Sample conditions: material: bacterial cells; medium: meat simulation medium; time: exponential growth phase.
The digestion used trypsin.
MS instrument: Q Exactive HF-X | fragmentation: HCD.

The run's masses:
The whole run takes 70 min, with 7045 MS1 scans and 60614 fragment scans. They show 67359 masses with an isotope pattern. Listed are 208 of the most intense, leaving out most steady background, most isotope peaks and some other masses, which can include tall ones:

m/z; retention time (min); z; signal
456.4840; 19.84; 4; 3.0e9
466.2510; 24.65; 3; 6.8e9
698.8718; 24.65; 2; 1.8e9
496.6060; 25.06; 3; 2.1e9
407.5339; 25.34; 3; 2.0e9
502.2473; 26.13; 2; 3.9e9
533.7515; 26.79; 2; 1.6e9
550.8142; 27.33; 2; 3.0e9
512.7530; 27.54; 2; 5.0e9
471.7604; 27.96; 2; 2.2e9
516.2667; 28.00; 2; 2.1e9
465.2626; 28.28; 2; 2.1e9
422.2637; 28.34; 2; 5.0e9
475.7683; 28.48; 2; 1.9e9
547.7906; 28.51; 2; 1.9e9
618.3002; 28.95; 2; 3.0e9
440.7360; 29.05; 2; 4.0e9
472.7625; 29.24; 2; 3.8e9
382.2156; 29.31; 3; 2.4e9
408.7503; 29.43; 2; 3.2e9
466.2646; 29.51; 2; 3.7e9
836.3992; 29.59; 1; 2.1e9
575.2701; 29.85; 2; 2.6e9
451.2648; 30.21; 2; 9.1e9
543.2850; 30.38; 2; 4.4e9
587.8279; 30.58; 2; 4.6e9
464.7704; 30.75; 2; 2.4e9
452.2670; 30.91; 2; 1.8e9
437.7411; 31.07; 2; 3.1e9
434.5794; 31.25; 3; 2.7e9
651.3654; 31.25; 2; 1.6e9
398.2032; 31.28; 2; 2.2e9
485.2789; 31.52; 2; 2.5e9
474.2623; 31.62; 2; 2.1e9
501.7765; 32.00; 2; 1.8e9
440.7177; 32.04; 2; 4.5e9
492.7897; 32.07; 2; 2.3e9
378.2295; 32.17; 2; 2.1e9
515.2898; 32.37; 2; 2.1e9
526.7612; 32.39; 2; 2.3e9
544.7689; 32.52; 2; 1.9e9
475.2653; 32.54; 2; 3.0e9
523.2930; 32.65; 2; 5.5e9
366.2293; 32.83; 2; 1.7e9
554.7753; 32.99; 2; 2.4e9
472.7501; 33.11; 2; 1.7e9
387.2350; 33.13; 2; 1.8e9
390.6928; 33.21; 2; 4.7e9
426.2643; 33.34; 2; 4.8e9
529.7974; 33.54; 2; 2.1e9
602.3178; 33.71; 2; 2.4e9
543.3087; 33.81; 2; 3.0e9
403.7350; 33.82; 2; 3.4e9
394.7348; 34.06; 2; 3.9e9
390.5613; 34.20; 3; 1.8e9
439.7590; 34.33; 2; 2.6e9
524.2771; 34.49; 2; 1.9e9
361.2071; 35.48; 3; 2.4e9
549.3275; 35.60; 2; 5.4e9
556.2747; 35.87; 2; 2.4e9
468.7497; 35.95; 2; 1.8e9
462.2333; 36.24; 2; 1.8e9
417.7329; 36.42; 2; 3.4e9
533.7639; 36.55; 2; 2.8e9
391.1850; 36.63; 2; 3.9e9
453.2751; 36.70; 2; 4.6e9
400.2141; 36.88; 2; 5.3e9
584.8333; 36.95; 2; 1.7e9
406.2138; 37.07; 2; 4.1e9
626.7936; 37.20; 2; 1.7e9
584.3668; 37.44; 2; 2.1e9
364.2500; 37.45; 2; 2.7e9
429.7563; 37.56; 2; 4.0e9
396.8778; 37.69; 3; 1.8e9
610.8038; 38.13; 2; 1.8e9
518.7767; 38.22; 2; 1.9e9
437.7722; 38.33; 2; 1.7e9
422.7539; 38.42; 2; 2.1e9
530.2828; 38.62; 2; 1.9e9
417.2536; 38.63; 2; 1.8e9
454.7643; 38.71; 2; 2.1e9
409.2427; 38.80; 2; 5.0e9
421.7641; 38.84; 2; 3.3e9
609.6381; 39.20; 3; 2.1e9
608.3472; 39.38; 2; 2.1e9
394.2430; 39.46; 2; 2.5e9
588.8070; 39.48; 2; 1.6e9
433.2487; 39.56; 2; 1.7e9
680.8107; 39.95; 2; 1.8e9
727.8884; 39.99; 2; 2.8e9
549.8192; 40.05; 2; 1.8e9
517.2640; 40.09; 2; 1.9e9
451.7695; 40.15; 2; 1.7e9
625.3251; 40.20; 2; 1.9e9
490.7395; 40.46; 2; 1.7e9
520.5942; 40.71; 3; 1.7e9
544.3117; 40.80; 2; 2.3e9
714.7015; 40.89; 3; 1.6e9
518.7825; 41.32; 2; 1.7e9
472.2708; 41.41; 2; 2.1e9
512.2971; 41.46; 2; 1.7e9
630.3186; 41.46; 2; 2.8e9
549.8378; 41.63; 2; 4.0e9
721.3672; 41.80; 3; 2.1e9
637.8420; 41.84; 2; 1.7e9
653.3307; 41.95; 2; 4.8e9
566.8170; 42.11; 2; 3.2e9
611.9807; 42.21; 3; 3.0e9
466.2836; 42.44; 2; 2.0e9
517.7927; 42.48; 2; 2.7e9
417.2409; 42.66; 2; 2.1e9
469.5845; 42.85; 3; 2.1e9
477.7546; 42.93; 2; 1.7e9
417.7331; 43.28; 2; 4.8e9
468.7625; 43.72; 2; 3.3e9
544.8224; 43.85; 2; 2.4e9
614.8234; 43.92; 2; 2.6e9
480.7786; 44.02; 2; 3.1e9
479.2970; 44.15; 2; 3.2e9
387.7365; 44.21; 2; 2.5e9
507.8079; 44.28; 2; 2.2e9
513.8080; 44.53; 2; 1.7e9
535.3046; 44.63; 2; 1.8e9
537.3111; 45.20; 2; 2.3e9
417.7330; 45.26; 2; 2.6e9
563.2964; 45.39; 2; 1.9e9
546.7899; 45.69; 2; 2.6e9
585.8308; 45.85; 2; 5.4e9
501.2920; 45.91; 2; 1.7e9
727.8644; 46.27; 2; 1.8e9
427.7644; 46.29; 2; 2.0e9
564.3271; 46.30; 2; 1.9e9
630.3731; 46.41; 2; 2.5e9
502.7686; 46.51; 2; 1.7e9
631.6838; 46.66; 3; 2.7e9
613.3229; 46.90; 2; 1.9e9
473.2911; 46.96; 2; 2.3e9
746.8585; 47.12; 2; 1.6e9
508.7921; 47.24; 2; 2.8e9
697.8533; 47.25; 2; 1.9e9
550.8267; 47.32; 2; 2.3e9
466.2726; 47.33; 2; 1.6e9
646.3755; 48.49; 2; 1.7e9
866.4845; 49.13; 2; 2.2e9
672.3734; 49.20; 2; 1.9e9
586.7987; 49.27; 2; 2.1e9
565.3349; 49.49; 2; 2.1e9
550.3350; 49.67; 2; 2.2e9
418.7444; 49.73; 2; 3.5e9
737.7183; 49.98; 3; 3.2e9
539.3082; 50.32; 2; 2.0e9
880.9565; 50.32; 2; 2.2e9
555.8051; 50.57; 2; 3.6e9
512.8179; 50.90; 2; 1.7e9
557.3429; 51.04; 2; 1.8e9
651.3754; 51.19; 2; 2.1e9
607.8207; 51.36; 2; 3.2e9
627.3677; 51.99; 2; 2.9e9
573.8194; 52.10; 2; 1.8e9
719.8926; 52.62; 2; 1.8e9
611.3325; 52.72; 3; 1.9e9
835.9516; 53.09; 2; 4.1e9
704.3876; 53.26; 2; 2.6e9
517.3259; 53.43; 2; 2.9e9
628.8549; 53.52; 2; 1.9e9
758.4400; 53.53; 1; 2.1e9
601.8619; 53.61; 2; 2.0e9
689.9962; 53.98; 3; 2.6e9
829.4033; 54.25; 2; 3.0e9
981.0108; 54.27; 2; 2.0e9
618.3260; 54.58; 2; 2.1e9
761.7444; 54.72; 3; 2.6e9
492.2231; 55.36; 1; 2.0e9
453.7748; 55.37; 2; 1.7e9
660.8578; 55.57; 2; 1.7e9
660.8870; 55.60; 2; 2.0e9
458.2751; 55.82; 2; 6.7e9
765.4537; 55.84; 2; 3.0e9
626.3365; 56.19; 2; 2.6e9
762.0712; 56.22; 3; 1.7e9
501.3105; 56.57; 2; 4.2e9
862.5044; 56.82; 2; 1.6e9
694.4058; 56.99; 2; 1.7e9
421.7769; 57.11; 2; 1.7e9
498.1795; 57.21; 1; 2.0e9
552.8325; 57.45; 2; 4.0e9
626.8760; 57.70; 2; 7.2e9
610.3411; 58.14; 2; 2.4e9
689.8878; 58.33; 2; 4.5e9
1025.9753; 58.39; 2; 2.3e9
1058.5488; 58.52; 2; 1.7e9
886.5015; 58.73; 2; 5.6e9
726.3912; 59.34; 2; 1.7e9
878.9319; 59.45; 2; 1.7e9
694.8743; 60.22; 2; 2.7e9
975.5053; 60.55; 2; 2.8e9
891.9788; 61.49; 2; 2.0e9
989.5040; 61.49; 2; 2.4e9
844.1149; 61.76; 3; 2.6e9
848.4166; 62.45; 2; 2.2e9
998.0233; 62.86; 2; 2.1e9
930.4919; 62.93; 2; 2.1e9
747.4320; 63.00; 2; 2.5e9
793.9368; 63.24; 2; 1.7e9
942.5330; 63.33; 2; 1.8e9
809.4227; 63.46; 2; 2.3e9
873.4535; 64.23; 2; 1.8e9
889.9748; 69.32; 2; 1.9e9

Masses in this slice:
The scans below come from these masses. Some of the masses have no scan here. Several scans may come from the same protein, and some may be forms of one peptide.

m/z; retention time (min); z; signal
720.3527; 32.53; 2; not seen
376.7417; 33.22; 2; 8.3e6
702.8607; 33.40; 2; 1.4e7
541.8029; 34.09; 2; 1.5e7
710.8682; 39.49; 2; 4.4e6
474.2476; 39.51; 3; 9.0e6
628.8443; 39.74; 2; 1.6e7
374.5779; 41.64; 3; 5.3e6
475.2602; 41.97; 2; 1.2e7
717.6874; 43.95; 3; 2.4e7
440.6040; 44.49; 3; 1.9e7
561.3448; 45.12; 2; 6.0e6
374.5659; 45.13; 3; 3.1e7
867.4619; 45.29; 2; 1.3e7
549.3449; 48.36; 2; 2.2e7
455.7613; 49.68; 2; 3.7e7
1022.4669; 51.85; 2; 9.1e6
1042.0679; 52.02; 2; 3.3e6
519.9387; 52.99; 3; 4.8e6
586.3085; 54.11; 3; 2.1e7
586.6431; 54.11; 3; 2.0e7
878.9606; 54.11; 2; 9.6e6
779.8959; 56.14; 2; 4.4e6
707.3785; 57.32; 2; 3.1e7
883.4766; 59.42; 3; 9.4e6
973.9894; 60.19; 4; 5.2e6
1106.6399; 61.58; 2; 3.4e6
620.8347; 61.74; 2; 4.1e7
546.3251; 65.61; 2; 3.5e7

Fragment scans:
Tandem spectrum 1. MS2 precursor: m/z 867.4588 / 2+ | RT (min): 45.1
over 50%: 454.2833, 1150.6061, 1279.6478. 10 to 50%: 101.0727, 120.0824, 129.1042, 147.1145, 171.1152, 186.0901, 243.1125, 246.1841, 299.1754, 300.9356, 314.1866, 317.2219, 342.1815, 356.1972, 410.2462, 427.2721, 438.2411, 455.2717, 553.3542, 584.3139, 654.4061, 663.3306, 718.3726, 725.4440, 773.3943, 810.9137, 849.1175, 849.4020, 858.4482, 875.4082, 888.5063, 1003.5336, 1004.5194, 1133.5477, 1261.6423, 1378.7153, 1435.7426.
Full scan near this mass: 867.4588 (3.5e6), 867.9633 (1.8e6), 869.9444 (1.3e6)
Explained peaks:
147.1145  y1
246.1841  y2
317.2219  y3
454.2833  y4
553.3542  y5
654.4061  y6
725.4440  y7
888.5063  y8
1003.5336  y9
1150.6061  y10
1279.6478  y11
1378.7153  y12
1435.7426  y13
718.3726  y13^2+
810.9137  y15^2+
171.1152  b2
299.1754  b3
356.1972  b4
455.2717  b5
584.3139  b6
129.1042  y1-18
1261.6423  y11-18
773.3943  y14-18^2+
438.2411  b5-17
427.2721  a5
858.4482  precursor-18^2+
186.0901  int. GQ
243.1125  int. GQG
342.1815  int. GQGV
101.0727  Imm-Q
120.0824  Imm-F
Potential peptides:
#1 IGQGVEFDYATVHAVK, probability 0.99
Source protein: Carbamoyl phosphate synthase large chain (carB, A0A9Q3XTS1)

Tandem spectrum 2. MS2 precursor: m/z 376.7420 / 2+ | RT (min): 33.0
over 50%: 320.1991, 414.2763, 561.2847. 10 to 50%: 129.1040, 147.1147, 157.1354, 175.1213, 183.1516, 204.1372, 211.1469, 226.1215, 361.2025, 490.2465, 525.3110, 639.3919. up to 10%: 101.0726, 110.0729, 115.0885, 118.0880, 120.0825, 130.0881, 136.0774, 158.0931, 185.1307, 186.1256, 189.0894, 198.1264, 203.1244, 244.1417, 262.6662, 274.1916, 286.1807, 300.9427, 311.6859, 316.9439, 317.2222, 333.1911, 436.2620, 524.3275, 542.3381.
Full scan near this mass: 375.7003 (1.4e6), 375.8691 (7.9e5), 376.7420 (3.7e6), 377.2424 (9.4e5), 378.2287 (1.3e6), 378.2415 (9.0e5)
Explained peaks:
147.1147  y1
204.1372  y2
317.2222  y3
414.2763  y4
542.3381  y5
639.3919  y6
320.1991  y6^2+
211.1469  b2
436.2620  b4
129.1040  y1-18
130.0881  y1-17
186.1256  y2-18
525.3110  y5-17
311.6859  y6-17^2+
183.1516  a2
198.1264  int. PQ-28
226.1215  int. PQ
101.0726  Imm-Q
Potential peptides:
#1 LPQPIGK, probability 0.99
Source protein: Carbamoyl phosphate synthase large chain (carB, A0A9Q3XTS1)

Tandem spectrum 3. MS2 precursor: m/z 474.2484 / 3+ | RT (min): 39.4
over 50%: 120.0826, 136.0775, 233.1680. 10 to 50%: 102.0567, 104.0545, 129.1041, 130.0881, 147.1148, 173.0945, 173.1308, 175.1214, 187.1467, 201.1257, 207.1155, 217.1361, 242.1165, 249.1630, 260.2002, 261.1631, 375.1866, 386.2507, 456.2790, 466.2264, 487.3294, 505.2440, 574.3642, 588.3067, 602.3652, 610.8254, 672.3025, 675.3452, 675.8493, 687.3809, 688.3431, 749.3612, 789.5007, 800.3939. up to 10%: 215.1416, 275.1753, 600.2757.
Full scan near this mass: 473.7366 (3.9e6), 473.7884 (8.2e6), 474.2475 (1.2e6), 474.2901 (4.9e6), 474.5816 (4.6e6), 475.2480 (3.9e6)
Explained peaks:
147.1148  y1
260.2002  y2
487.3294  y4
610.8254  y10^2+
675.3452  y11^2+
672.3025  b6
129.1041  y1-18
130.0881  y1-17
173.0945  a2
102.0567  Imm-E
120.0826  Imm-F
675.8493  y11^2+ isotope
Potential peptides:
#1 AEDREAFDQVIK, probability 0.99
Source protein: Carbamoyl phosphate synthase large chain (carB, A0A9Q3XTS1)

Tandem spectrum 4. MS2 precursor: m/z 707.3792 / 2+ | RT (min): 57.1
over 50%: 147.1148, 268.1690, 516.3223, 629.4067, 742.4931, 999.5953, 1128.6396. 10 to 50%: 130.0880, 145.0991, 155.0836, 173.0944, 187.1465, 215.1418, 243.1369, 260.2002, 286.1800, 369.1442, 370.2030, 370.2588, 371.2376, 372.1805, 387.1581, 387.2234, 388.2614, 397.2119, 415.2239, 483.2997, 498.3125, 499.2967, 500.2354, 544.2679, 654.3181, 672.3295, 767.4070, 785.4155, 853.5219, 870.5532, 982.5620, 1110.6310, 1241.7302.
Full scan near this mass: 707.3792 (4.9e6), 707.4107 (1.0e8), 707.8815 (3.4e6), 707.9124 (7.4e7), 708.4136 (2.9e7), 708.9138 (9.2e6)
Explained peaks:
147.1148  y1
130.0880  y1-17
Potential peptides:
#1 LPDVDSLLGPEMK, probability 0.60
#2 LEDRGTIFYNGK via the M+1 peak, probability 0.05
Source protein: Carbamoyl phosphate synthase large chain (carB, A0A9Q3XTS1), if the peptide is right

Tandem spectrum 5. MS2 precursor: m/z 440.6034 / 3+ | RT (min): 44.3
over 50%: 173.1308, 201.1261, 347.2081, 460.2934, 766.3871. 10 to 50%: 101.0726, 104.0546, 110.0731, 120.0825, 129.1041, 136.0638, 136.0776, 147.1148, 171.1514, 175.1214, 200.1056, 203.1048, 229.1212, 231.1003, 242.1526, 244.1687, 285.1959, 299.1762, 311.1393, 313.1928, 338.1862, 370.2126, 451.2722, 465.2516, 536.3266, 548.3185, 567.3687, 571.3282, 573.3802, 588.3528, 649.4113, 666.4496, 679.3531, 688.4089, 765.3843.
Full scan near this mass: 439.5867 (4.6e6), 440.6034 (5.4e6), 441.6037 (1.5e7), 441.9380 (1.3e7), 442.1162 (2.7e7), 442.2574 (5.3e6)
Explained peaks:
175.1214  y1
347.2081  y3
460.2934  y4
588.3528  y5
201.1261  b2
338.1862  b3
451.2722  b4
571.3282  y5-17
173.1308  a2
313.1928  int. LAQ
101.0726  Imm-Q
110.0731  Imm-H
Potential peptides:
#1 VTHIPLAQLATR, probability 0.99
Source protein: Carbamoyl phosphate synthase large chain (carB, A0A9Q3XTS1)

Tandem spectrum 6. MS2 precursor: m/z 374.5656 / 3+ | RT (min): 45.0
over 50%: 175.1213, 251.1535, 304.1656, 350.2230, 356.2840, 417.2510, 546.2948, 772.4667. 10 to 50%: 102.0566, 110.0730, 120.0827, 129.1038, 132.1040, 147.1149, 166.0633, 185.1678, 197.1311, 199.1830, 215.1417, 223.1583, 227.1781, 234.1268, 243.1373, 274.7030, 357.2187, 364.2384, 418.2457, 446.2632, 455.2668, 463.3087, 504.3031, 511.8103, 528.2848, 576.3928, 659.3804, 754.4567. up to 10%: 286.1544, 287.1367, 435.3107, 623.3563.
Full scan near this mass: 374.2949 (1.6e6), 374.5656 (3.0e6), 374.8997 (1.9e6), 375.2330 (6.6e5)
Explained peaks:
175.1213  y1
304.1656  y2
417.2510  y3
546.2948  y4
659.3804  y5
772.4667  y6
455.2668  y7^2+
511.8103  y8^2+
350.2230  b3
463.3087  b4
576.3928  b5
286.1544  y2-18
287.1367  y2-17
528.2848  y4-18
754.4567  y6-18
446.2632  y7-18^2+
185.1678  a2
435.3107  a4
199.1830  int. II-28
215.1417  int. IE-28
223.1583  int. LH-28
227.1781  int. II
243.1373  int. IE
251.1535  int. LH
364.2384  int. LHI
102.0566  Imm-E
110.0730  Imm-H
Potential peptides:
#1 VLHIIEIER, probability 0.99
Source protein: Carbamoyl phosphate synthase large chain (carB, A0A9Q3XTS1)

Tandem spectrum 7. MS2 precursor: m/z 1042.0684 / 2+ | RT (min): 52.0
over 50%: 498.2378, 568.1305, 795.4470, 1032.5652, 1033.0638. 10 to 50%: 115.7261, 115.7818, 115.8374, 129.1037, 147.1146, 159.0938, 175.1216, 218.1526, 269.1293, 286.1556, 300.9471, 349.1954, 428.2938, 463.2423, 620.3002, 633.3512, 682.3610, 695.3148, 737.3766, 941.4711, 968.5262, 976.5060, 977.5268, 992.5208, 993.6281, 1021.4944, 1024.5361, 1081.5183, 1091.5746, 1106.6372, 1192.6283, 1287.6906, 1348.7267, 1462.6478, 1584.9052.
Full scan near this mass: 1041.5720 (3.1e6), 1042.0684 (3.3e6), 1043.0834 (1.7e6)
Explained peaks:
147.1146  y1
218.1526  y2
349.1954  y3
463.2423  y4
633.3512  y6
976.5060  y10
1287.6906  y13
1584.9052  y16
286.1556  b2
498.2378  b4
682.3610  b6
795.4470  b7
1106.6372  b10
1348.7267  b13
129.1037  y1-18
968.5262  y19-17^2+
269.1293  b2-17
1032.5652  precursor-18^2+
1033.0638  precursor-17^2+
Potential peptides:
#1 ERPDAILPTLGGQTGLNMAK via the M+1 peak, probability 0.99
Source protein: Carbamoyl phosphate synthase large chain (carB, A0A9Q3XTS1)

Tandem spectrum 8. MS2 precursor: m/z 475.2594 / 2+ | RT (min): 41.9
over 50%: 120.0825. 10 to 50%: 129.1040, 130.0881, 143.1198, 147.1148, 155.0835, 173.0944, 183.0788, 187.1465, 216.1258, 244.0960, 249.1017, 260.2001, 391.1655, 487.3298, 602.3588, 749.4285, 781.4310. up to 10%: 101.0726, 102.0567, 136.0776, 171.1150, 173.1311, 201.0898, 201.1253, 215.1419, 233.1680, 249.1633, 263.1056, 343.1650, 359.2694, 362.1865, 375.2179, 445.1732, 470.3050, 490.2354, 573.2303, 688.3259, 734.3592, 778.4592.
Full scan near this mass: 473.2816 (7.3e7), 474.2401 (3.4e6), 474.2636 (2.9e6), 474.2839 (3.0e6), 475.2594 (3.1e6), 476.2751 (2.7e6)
Against scan 3, the neutral mass is about 471.22 Da lighter. The peaks in common include scan 3's y1, y2 and y4. Shifted by that mass, divided by the ion's charge: that scan's b6 to 201.0898 (b2 here), y10^2+ to 375.2179 (y6^2+ here).
Explained peaks:
147.1148  y1
260.2001  y2
359.2694  y3
487.3298  y4
602.3588  y5
749.4285  y6
375.2179  y6^2+
201.0898  b2
129.1040  y1-18
130.0881  y1-17
470.3050  y4-17
183.0788  b2-18
445.1732  b4-18
102.0567  a1
173.0944  a2
244.0960  int. DQ
263.1056  int. FD
343.1650  int. DQV
391.1655  int. FDQ
490.2354  int. FDQV
101.0726  Imm-Q
120.0825  Imm-F
Potential peptides:
#1 EAFDQVIK, probability 0.95
Source protein: Carbamoyl phosphate synthase large chain (carB, A0A9Q3XTS1)

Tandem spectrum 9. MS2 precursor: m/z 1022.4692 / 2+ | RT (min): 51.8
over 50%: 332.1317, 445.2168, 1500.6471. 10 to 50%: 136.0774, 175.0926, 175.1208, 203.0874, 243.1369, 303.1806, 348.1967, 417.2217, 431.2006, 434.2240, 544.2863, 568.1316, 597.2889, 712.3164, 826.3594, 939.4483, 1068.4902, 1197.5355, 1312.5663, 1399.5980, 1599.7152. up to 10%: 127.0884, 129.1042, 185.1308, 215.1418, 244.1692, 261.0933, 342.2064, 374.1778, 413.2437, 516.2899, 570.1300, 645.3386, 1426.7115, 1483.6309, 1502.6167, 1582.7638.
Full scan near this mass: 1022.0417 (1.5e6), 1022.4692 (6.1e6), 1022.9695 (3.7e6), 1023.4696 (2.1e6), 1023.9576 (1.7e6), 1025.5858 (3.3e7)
Explained peaks:
175.1208  y1
303.1806  y2
434.2240  y3
597.2889  y4
712.3164  y5
826.3594  y6
939.4483  y7
1068.4902  y8
1197.5355  y9
1312.5663  y10
1399.5980  y11
1500.6471  y12
1599.7152  y13
203.0874  b2
332.1317  b3
445.2168  b4
544.2863  b5
645.3386  b6
1483.6309  y12-17
175.0926  a2
417.2217  a4
516.2899  a5
215.1418  int. EI-28
243.1369  int. EI
261.0933  int. ME
342.2064  int. EIV
374.1778  int. MEI
136.0774  Imm-Y
Potential peptides:
#1 AMEIVTSDEELNDYMQR, probability 0.99
Source protein: Carbamoyl phosphate synthase large chain (carB, A0A9Q3XTS1)

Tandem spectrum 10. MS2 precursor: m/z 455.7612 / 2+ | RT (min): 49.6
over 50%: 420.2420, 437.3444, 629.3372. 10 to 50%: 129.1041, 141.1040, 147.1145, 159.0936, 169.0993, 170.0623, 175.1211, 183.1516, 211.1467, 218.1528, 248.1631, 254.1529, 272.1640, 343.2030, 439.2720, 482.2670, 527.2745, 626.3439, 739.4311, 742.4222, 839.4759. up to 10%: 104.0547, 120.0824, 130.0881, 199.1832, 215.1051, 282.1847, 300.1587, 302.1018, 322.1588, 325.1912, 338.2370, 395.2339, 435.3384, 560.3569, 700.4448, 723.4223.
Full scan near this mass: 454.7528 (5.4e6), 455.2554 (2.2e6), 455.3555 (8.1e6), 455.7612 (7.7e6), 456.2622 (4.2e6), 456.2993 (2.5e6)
Explained peaks:
147.1145  y1
248.1631  y2
395.2339  y3
482.2670  y4
629.3372  y5
742.4222  y6
839.4759  y7
420.2420  y7^2+
169.0993  b2
282.1847  b3
129.1041  y1-18
130.0881  y1-17
141.1040  a2
183.1516  int. PI-28
211.1467  int. PI
120.0824  Imm-F
Potential peptides:
#1 APIFSFTK, probability 0.99
Source protein: Carbamoyl phosphate synthase large chain (carB, A0A9Q3XTS1)

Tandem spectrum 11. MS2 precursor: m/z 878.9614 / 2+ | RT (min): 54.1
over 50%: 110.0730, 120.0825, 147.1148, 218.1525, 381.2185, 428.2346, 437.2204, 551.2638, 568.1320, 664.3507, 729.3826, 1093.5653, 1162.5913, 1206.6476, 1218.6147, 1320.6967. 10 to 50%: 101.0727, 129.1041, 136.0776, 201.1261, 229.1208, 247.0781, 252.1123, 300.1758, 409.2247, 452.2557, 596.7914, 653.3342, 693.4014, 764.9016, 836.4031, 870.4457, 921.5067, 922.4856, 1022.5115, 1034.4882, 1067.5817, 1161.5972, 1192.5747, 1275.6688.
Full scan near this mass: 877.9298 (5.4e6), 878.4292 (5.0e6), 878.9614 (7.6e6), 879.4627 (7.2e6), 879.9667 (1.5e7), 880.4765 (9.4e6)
Explained peaks:
147.1148  y1
218.1525  y2
381.2185  y3
452.2557  y4
693.4014  y6
1093.5653  y10
1206.6476  y11
1320.6967  y12
729.3826  y13^2+
764.9016  y14^2+
229.1208  b2
437.2204  b4
551.2638  b5
664.3507  b6
836.4031  b8
1192.5747  b11
596.7914  b11^2+
653.3342  b12^2+
129.1041  y1-18
201.1261  a2
409.2247  a4
870.4457  precursor-17^2+
252.1123  int. HN
101.0727  Imm-Q
110.0730  Imm-H
136.0776  Imm-Y
Potential peptides:
#1 DLAHNIGDLDQLAYAK, probability 0.99
Source protein: Carbamoyl phosphate synthase large chain (carB, A0A9Q3XTS1)

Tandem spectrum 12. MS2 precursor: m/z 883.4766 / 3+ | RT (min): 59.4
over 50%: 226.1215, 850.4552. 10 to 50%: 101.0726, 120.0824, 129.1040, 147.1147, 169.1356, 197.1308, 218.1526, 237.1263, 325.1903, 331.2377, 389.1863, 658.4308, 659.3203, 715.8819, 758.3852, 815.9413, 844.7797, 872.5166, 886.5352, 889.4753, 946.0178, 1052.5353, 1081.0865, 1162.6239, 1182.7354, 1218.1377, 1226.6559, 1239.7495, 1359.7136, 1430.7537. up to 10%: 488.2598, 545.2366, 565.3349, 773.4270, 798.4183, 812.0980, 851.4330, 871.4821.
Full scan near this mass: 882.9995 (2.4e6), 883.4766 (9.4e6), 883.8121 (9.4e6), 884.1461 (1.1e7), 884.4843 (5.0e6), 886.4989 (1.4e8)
Explained peaks:
147.1147  y1
218.1526  y2
331.2377  y3
886.5352  y8
565.3349  y10^2+
1359.7136  y12
1430.7537  y13
715.8819  y13^2+
815.9413  y15^2+
889.4753  y16^2+
946.0178  y17^2+
1081.0865  y20^2+
1162.6239  y21^2+
1226.6559  y22^2+
850.4552  y23^3+
197.1308  b2
325.1903  b3
488.2598  b4
659.3203  b6
758.3852  b7
871.4821  b8
129.1040  y1-18
1218.1377  y22-17^2+
169.1356  a2
226.1215  int. PQ
389.1863  int. PQY
101.0726  Imm-Q
120.0824  Imm-F
Potential peptides:
#1 VPQYGNVLFTVADDDKEEALILAK, probability 0.99
Source protein: Carbamoyl phosphate synthase large chain (carB, A0A9Q3XTS1)

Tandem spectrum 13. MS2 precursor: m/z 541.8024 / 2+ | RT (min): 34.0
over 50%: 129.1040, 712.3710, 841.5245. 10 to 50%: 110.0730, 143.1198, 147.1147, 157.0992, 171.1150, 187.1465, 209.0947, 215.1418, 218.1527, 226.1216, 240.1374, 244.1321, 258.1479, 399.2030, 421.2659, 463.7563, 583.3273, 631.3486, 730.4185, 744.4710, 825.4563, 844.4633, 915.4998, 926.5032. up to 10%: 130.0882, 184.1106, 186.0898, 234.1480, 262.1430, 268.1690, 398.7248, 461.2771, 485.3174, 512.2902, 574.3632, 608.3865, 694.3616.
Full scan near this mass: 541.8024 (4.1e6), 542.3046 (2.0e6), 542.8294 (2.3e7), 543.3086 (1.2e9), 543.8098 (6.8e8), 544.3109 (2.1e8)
Explained peaks:
147.1147  y1
262.1430  y2
399.2030  y3
512.2902  y4
583.3273  y5
712.3710  y6
825.4563  y7
926.5032  y8
463.7563  y8^2+
157.0992  b2
258.1479  b3
130.0882  y1-17
244.1321  y2-18
694.3616  y6-18
240.1374  b3-18
129.1040  a2
187.1465  int. TI-28
215.1418  int. TI
110.0730  Imm-H
Potential peptides:
#1 GVTIEAIHDK, probability 0.99
Source protein: Carbamoyl phosphate synthase large chain (carB, A0A9Q3XTS1)

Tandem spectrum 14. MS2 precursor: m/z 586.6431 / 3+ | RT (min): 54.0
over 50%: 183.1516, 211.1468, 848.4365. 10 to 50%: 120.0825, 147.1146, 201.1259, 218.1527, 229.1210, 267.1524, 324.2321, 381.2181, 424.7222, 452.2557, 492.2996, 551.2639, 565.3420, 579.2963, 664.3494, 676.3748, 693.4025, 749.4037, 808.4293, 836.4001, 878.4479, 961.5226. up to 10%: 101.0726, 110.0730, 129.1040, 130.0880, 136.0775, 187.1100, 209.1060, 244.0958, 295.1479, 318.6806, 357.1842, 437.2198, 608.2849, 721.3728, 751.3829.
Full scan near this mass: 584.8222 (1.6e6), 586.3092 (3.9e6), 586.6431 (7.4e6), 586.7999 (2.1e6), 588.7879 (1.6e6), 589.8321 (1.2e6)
Explained peaks:
147.1146  y1
218.1527  y2
381.2181  y3
452.2557  y4
565.3420  y5
693.4025  y6
808.4293  y7
229.1210  b2
437.2198  b4
551.2639  b5
664.3494  b6
721.3728  b7
836.4001  b8
129.1040  y1-18
130.0880  y1-17
676.3748  y6-17
201.1259  a2
357.1842  int. LDQ
101.0726  Imm-Q
110.0730  Imm-H
136.0775  Imm-Y
Potential peptides:
#1 DLAHNIGDLDQLAYAK via the M+1 peak, probability 0.99
Source protein: Carbamoyl phosphate synthase large chain (carB, A0A9Q3XTS1)

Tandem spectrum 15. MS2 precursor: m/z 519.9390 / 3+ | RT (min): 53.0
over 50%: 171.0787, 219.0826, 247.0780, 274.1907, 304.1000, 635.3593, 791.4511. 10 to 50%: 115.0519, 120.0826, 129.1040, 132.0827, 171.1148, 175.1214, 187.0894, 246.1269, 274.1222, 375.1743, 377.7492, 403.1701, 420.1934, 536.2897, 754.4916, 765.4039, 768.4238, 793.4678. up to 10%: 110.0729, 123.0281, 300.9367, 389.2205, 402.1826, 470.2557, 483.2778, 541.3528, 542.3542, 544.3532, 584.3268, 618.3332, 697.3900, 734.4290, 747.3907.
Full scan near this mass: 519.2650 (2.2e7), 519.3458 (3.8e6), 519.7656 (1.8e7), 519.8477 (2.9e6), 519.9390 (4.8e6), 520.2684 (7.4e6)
Explained peaks:
470.2557  y3
697.3900  y5
768.4238  y6
129.1040  y1-18
110.0729  Imm-H
120.0826  Imm-F
Potential peptides:
#1 NGFADATIANIWHK, probability 0.60
Source protein: Carbamoyl phosphate synthase large chain (carB, A0A9Q3XTS1), if the peptide is right

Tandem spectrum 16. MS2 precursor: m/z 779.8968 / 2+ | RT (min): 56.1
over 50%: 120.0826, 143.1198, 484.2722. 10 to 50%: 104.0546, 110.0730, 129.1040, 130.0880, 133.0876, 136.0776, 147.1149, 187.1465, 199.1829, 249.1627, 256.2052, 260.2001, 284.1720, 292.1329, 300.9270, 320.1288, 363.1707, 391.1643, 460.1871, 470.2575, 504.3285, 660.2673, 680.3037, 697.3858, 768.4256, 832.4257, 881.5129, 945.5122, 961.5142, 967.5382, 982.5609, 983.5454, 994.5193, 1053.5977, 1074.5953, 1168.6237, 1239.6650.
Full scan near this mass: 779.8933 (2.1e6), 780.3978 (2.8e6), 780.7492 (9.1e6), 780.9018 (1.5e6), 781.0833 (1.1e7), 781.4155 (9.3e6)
Explained peaks:
147.1149  y1
284.1720  y2
470.2575  y3
697.3858  y5
768.4256  y6
881.5129  y7
982.5609  y8
1053.5977  y9
1168.6237  y10
1239.6650  y11
320.1288  b3
391.1643  b4
129.1040  y1-18
130.0880  y1-17
660.2673  b7-18
292.1329  a3
363.1707  a4
110.0730  Imm-H
120.0826  Imm-F
Potential peptides:
#1 N(+0.98)GFADATIANIWHK, probability 0.95
Source protein: Carbamoyl phosphate synthase large chain (carB, A0A9Q3XTS1)

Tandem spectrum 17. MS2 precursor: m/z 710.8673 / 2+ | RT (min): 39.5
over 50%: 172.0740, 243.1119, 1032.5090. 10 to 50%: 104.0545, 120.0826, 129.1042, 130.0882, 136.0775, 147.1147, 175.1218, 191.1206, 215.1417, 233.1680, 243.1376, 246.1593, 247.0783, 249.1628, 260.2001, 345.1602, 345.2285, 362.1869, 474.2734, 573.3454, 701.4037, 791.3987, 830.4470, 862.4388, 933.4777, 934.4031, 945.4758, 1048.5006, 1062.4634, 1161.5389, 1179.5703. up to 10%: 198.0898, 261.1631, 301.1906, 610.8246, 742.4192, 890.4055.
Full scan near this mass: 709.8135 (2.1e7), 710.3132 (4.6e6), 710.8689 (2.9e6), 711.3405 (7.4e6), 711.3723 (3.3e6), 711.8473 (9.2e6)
The same neutral mass as scan 3, in a different charge state and at about the same time. Recurring here: that scan's y1, y2 and y10^2+.
Explained peaks:
147.1147  y1
260.2001  y2
610.8246  y10^2+
934.4031  b8
1062.4634  b9
1161.5389  b10
129.1042  y1-18
130.0882  y1-17
120.0826  Imm-F
Potential peptides:
#1 AEDREAFDQVIK, probability 0.90
Source protein: Carbamoyl phosphate synthase large chain (carB, A0A9Q3XTS1)
Probable second peptide in the scan: GNAFSDEQVEVAR, charge 2, m/z 711.35; its peaks: b2 172.0740, y1 175.1218, b3 243.1119, y2 246.1593, y3 345.2285, y4 474.2734, y5 573.3454, y6 701.4037, y7 830.4470, y8 945.4758, y9 1032.5090

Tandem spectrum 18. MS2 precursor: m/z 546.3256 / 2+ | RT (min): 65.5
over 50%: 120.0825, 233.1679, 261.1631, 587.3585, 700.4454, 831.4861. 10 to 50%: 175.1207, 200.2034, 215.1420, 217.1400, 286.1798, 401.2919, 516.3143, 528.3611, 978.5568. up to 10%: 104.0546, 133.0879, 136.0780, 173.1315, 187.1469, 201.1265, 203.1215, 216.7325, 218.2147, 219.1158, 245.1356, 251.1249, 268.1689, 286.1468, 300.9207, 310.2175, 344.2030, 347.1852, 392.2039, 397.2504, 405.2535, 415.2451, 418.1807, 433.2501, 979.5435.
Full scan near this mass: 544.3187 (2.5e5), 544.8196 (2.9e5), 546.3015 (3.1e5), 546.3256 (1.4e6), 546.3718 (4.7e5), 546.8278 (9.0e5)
Explained peaks:
175.1207  y1
401.2919  y3
587.3585  y5
700.4454  y6
831.4861  y7
978.5568  y8
261.1631  b2
392.2039  b3
233.1679  a2
217.1400  int. MI-28
245.1356  int. MI
104.0546  Imm-M
120.0825  Imm-F
Potential peptides:
#1 LFMIADLLR, probability 0.99
Source protein: Carbamoyl phosphate synthase large chain (carB, A0A9Q3XTS1)

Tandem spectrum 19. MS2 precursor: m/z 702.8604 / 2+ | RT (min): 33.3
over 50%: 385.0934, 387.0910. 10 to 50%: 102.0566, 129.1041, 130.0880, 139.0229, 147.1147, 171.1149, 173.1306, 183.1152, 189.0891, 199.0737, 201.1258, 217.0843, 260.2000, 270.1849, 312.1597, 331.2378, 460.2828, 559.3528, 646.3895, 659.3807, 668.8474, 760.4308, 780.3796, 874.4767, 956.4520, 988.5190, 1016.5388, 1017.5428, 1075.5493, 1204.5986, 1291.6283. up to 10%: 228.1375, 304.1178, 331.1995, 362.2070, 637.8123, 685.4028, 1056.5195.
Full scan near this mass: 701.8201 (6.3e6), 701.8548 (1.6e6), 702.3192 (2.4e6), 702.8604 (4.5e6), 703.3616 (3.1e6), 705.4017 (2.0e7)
Explained peaks:
147.1147  y1
260.2000  y2
331.2378  y3
460.2828  y4
559.3528  y5
646.3895  y6
760.4308  y7
874.4767  y8
988.5190  y9
1075.5493  y10
1204.5986  y11
1291.6283  y12
201.1258  b2
129.1041  y1-18
130.0880  y1-17
183.1152  b2-18
312.1597  b3-18
173.1306  a2
189.0891  int. SE-28
199.0737  int. SE-18
217.0843  int. SE
304.1178  int. SES
102.0566  Imm-E
Potential peptides:
#1 ISESNNNSVEALK, probability 0.99
Source protein: Carbamoyl phosphate synthase large chain (carB, A0A9Q3XTS1)

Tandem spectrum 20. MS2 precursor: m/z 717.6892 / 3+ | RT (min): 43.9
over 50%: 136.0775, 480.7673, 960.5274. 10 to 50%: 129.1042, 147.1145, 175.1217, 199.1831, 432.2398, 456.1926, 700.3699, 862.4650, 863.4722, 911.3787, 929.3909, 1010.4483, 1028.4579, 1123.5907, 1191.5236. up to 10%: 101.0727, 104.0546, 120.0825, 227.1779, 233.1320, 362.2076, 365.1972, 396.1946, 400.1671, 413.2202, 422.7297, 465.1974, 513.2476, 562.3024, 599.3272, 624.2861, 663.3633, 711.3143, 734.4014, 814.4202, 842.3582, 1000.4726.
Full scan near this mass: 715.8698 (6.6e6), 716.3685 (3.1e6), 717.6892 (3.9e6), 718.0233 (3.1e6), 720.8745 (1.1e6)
Explained peaks:
147.1145  y1
362.2076  y3
863.4722  y7
432.2398  y7^2+
960.5274  y8
480.7673  y8^2+
1123.5907  y9
562.3024  y9^2+
365.1972  b4
624.2861  b7
711.3143  b8
842.3582  b9
929.3909  b10
465.1974  b10^2+
1028.4579  b11
1191.5236  b12
129.1042  y1-18
911.3787  b10-18
456.1926  b10-18^2+
1010.4483  b11-18
101.0727  a2
599.3272  int. PPQYL
104.0546  Imm-M
136.0775  Imm-Y
Potential peptides:
#1 AGVHSGDSMSVYPPQYLSQK, probability 0.90
Source protein: Carbamoyl phosphate synthase large chain (carB, A0A9Q3XTS1)

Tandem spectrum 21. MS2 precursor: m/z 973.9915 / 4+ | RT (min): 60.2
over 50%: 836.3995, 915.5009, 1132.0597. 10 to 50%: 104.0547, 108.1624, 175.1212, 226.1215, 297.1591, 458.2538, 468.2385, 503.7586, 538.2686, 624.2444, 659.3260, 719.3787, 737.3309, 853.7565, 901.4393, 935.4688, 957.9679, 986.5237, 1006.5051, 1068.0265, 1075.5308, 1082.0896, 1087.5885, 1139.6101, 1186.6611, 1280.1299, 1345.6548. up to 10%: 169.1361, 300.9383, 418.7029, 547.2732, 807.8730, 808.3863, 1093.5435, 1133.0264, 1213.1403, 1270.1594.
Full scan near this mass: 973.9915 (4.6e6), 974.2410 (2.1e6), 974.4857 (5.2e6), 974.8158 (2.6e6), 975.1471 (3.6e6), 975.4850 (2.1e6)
Explained peaks:
175.1212  y1
719.3787  y6
915.5009  y8
458.2538  y8^2+
1087.5885  y10
1186.6611  y11
1082.0896  y21^2+
1139.6101  y22^2+
1213.1403  y23^2+
1270.1594  y24^2+
624.2444  b6
737.3309  b7
836.3995  b8
418.7029  b8^2+
935.4688  b9
468.2385  b9^2+
1006.5051  b10
503.7586  b10^2+
1093.5435  b11
547.2732  b11^2+
807.8730  b15^2+
1075.5308  b11-18
538.2686  b11-18^2+
104.0547  Imm-M
Potential peptides:
#1 DAHDNALVVASMENFDPVGIHTGDSIVTAPVQTLSDR via the M+1 peak, probability 0.90
Source protein: Carbamoyl phosphate synthase large chain (carB, A0A9Q3XTS1)

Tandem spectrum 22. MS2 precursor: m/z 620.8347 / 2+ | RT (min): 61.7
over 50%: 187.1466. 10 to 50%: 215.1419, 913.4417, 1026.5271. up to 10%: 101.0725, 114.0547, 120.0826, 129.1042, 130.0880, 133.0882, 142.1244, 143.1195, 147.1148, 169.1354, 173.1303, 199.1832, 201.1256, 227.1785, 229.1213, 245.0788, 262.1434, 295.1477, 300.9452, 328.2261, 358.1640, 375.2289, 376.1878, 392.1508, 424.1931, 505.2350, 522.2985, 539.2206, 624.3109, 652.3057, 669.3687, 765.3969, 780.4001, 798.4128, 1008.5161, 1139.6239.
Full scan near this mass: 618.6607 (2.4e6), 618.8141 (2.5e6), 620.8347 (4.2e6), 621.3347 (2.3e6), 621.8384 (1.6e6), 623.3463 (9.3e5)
Explained peaks:
147.1148  y1
262.1434  y2
375.2289  y3
522.2985  y4
669.3687  y5
798.4128  y6
913.4417  y7
1026.5271  y8
215.1419  b2
328.2261  b3
129.1042  y1-18
130.0880  y1-17
780.4001  y6-18
1008.5161  y8-18
187.1466  a2
199.1832  int. LI-28
201.1256  int. ID-28
227.1785  int. LI
229.1213  int. ID
245.0788  int. DE
295.1477  int. FF
358.1640  int. IDE
392.1508  int. DEF
424.1931  int. EFF
505.2350  int. IDEF
539.2206  int. DEFF
120.0826  Imm-F
Potential peptides:
#1 TLIDEFFLDK, probability 0.99
Source protein: Carbamoyl phosphate synthase large chain (carB, A0A9Q3XTS1)

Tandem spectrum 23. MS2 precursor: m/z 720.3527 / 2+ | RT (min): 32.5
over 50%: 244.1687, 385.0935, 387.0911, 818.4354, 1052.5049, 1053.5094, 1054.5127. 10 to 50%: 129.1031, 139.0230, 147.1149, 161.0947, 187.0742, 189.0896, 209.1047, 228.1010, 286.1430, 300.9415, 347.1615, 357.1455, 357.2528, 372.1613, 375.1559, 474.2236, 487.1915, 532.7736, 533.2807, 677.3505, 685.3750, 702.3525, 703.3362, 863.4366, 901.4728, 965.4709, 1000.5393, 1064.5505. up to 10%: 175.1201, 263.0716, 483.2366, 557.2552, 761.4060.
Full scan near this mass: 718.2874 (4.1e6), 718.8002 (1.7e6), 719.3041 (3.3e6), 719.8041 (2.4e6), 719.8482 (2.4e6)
Explained peaks:
147.1149  y1
244.1687  y2
357.2528  y3
761.4060  y7
818.4354  y8
965.4709  y9
483.2366  y9^2+
1064.5505  y10
532.7736  y10^2+
189.0896  b2
375.1559  b4
474.2236  b5
129.1031  y1-18
901.4728  y9-64
1000.5393  y10-64
228.1010  b3-18
357.1455  b4-18
161.0947  a2
347.1615  a4
286.1430  int. GEV
Potential peptides:
#1 STGEVM(+15.99)GSDTTLPK via the M+1 peak, probability 0.99
Source protein: Carbamoyl phosphate synthase large chain (carB, A0A9Q3XTS1)

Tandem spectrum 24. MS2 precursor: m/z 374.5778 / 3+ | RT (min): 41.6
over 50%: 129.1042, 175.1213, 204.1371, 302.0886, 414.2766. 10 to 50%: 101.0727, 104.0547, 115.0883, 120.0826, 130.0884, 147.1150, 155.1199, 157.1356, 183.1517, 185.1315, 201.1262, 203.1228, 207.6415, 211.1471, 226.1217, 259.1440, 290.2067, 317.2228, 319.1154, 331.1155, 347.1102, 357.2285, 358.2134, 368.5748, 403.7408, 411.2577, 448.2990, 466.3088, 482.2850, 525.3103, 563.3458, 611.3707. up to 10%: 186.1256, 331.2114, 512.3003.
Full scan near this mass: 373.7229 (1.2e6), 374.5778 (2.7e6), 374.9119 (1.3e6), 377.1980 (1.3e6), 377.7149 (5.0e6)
Compared with scan 2, the neutral mass is about 369.24 Da heavier. The peaks in common include that scan's y1, y2, y3 and y4.
Explained peaks:
147.1150  y1
204.1371  y2
317.2228  y3
414.2766  y4
207.6415  y4^2+
129.1042  y1-18
130.0884  y1-17
186.1256  y2-18
525.3103  y5-17
466.3088  b4-17
101.0727  a1
368.5748  precursor-18^3+
Potential peptides:
#1 QLKLPQPIGK, probability 0.90
Source protein: Carbamoyl phosphate synthase large chain (carB, A0A9Q3XTS1)

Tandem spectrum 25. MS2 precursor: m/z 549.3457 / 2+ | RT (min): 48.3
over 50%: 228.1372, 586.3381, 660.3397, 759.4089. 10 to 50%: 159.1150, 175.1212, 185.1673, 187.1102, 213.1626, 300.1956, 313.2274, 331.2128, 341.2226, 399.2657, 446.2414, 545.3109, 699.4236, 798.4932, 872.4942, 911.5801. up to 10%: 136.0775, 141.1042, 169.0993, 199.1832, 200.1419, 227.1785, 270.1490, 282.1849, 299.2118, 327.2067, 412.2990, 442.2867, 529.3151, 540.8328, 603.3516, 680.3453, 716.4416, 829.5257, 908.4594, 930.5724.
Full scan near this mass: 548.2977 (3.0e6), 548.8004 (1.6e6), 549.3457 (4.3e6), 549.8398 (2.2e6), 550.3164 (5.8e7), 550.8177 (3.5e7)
Explained peaks:
175.1212  y1
442.2867  y4
529.3151  y5
586.3381  y6
699.4236  y7
798.4932  y8
911.5801  y9
187.1102  b2
300.1956  b3
399.2657  b4
169.0993  b2-18
282.1849  b3-18
159.1150  a2
540.8328  precursor-17^2+
Potential peptides:
#1 SVIVLGSGPIR, probability 0.90
#2 SVLVLGSGPIR, probability 0.05
Source protein: Carbamoyl phosphate synthase large chain (carB, A0A9Q3XTS1)

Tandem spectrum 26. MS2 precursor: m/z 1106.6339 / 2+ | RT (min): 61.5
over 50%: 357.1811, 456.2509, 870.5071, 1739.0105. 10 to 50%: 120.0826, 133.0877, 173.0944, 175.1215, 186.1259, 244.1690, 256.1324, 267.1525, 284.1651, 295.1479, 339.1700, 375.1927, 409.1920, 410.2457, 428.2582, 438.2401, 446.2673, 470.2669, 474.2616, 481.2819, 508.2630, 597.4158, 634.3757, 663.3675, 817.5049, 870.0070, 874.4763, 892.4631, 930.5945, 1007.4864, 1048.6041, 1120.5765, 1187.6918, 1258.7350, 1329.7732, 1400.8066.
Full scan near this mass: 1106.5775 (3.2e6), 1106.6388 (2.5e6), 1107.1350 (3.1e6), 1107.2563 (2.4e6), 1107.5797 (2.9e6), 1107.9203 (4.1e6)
Explained peaks:
175.1215  y1
597.4158  y5
817.5049  y7
930.5945  y8
1187.6918  y10
1258.7350  y11
1329.7732  y12
1400.8066  y13
1739.0105  y17
870.0070  y17^2+
173.0944  b2
375.1927  b4
474.2616  b5
256.1324  b3-18
357.1811  b4-18
456.2509  b5-18
446.2673  a5
410.2457  int. PGALA
481.2819  int. PGALAA
870.5071  y17^2+ isotope
Potential peptides:
#1 TATTVPGALAAAQEIGYPVLIR, probability 0.99
Source protein: Carbamoyl phosphate synthase large chain (carB, A0A9Q3XTS1)

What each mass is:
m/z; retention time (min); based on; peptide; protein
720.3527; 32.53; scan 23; STGEVM(+15.99)GSDTTLPK via the M+1 peak; carB
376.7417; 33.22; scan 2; LPQPIGK; carB
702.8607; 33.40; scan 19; ISESNNNSVEALK; carB
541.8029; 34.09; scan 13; GVTIEAIHDK; carB
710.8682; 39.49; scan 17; AEDREAFDQVIK; carB
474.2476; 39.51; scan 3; AEDREAFDQVIK; carB
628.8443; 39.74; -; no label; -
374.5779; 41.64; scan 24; QLKLPQPIGK; carB
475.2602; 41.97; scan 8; EAFDQVIK; carB
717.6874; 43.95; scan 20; AGVHSGDSMSVYPPQYLSQK; carB
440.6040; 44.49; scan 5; VTHIPLAQLATR; carB
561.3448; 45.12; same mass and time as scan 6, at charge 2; VLHIIEIER; carB
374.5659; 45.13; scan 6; VLHIIEIER; carB
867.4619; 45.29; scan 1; IGQGVEFDYATVHAVK; carB
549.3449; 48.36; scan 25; SVIVLGSGPIR; carB
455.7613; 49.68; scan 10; APIFSFTK; carB
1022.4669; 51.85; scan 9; AMEIVTSDEELNDYMQR; carB
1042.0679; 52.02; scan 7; ERPDAILPTLGGQTGLNMAK via the M+1 peak; carB
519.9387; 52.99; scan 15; NGFADATIANIWHK (uncertain); carB, if the peptide is right
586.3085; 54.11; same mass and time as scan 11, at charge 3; DLAHNIGDLDQLAYAK; carB
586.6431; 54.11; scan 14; DLAHNIGDLDQLAYAK via the M+1 peak; carB
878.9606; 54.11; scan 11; DLAHNIGDLDQLAYAK; carB
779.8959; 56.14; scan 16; N(+0.98)GFADATIANIWHK; carB
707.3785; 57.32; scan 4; LPDVDSLLGPEMK (uncertain); carB, if the peptide is right
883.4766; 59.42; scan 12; VPQYGNVLFTVADDDKEEALILAK; carB
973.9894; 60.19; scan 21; DAHDNALVVASMENFDPVGIHTGDSIVTAPVQTLSDR via the M+1 peak; carB
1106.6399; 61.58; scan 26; TATTVPGALAAAQEIGYPVLIR; carB
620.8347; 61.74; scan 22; TLIDEFFLDK; carB
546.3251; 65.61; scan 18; LFMIADLLR; carB

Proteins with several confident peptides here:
- Scans 1, 2, 3, 5, 6, 7, 8, 9, 10, 11, 12, 13, 14, 16, 17, 18, 19, 20, 21, 22, 23, 24, 25 and 26: 22 peptides of Carbamoyl phosphate synthase large chain (carB, A0A9Q3XTS1). These scans cover residues 81-100, 223-259, 432-440, 442-486, 488-501, 553-579, 664-707, 716-732, 776-795, 847-858, 885-892, 906-919, 932-955 and 987-999 of its 1059 residues. Scans 4 and 15 may belong here too.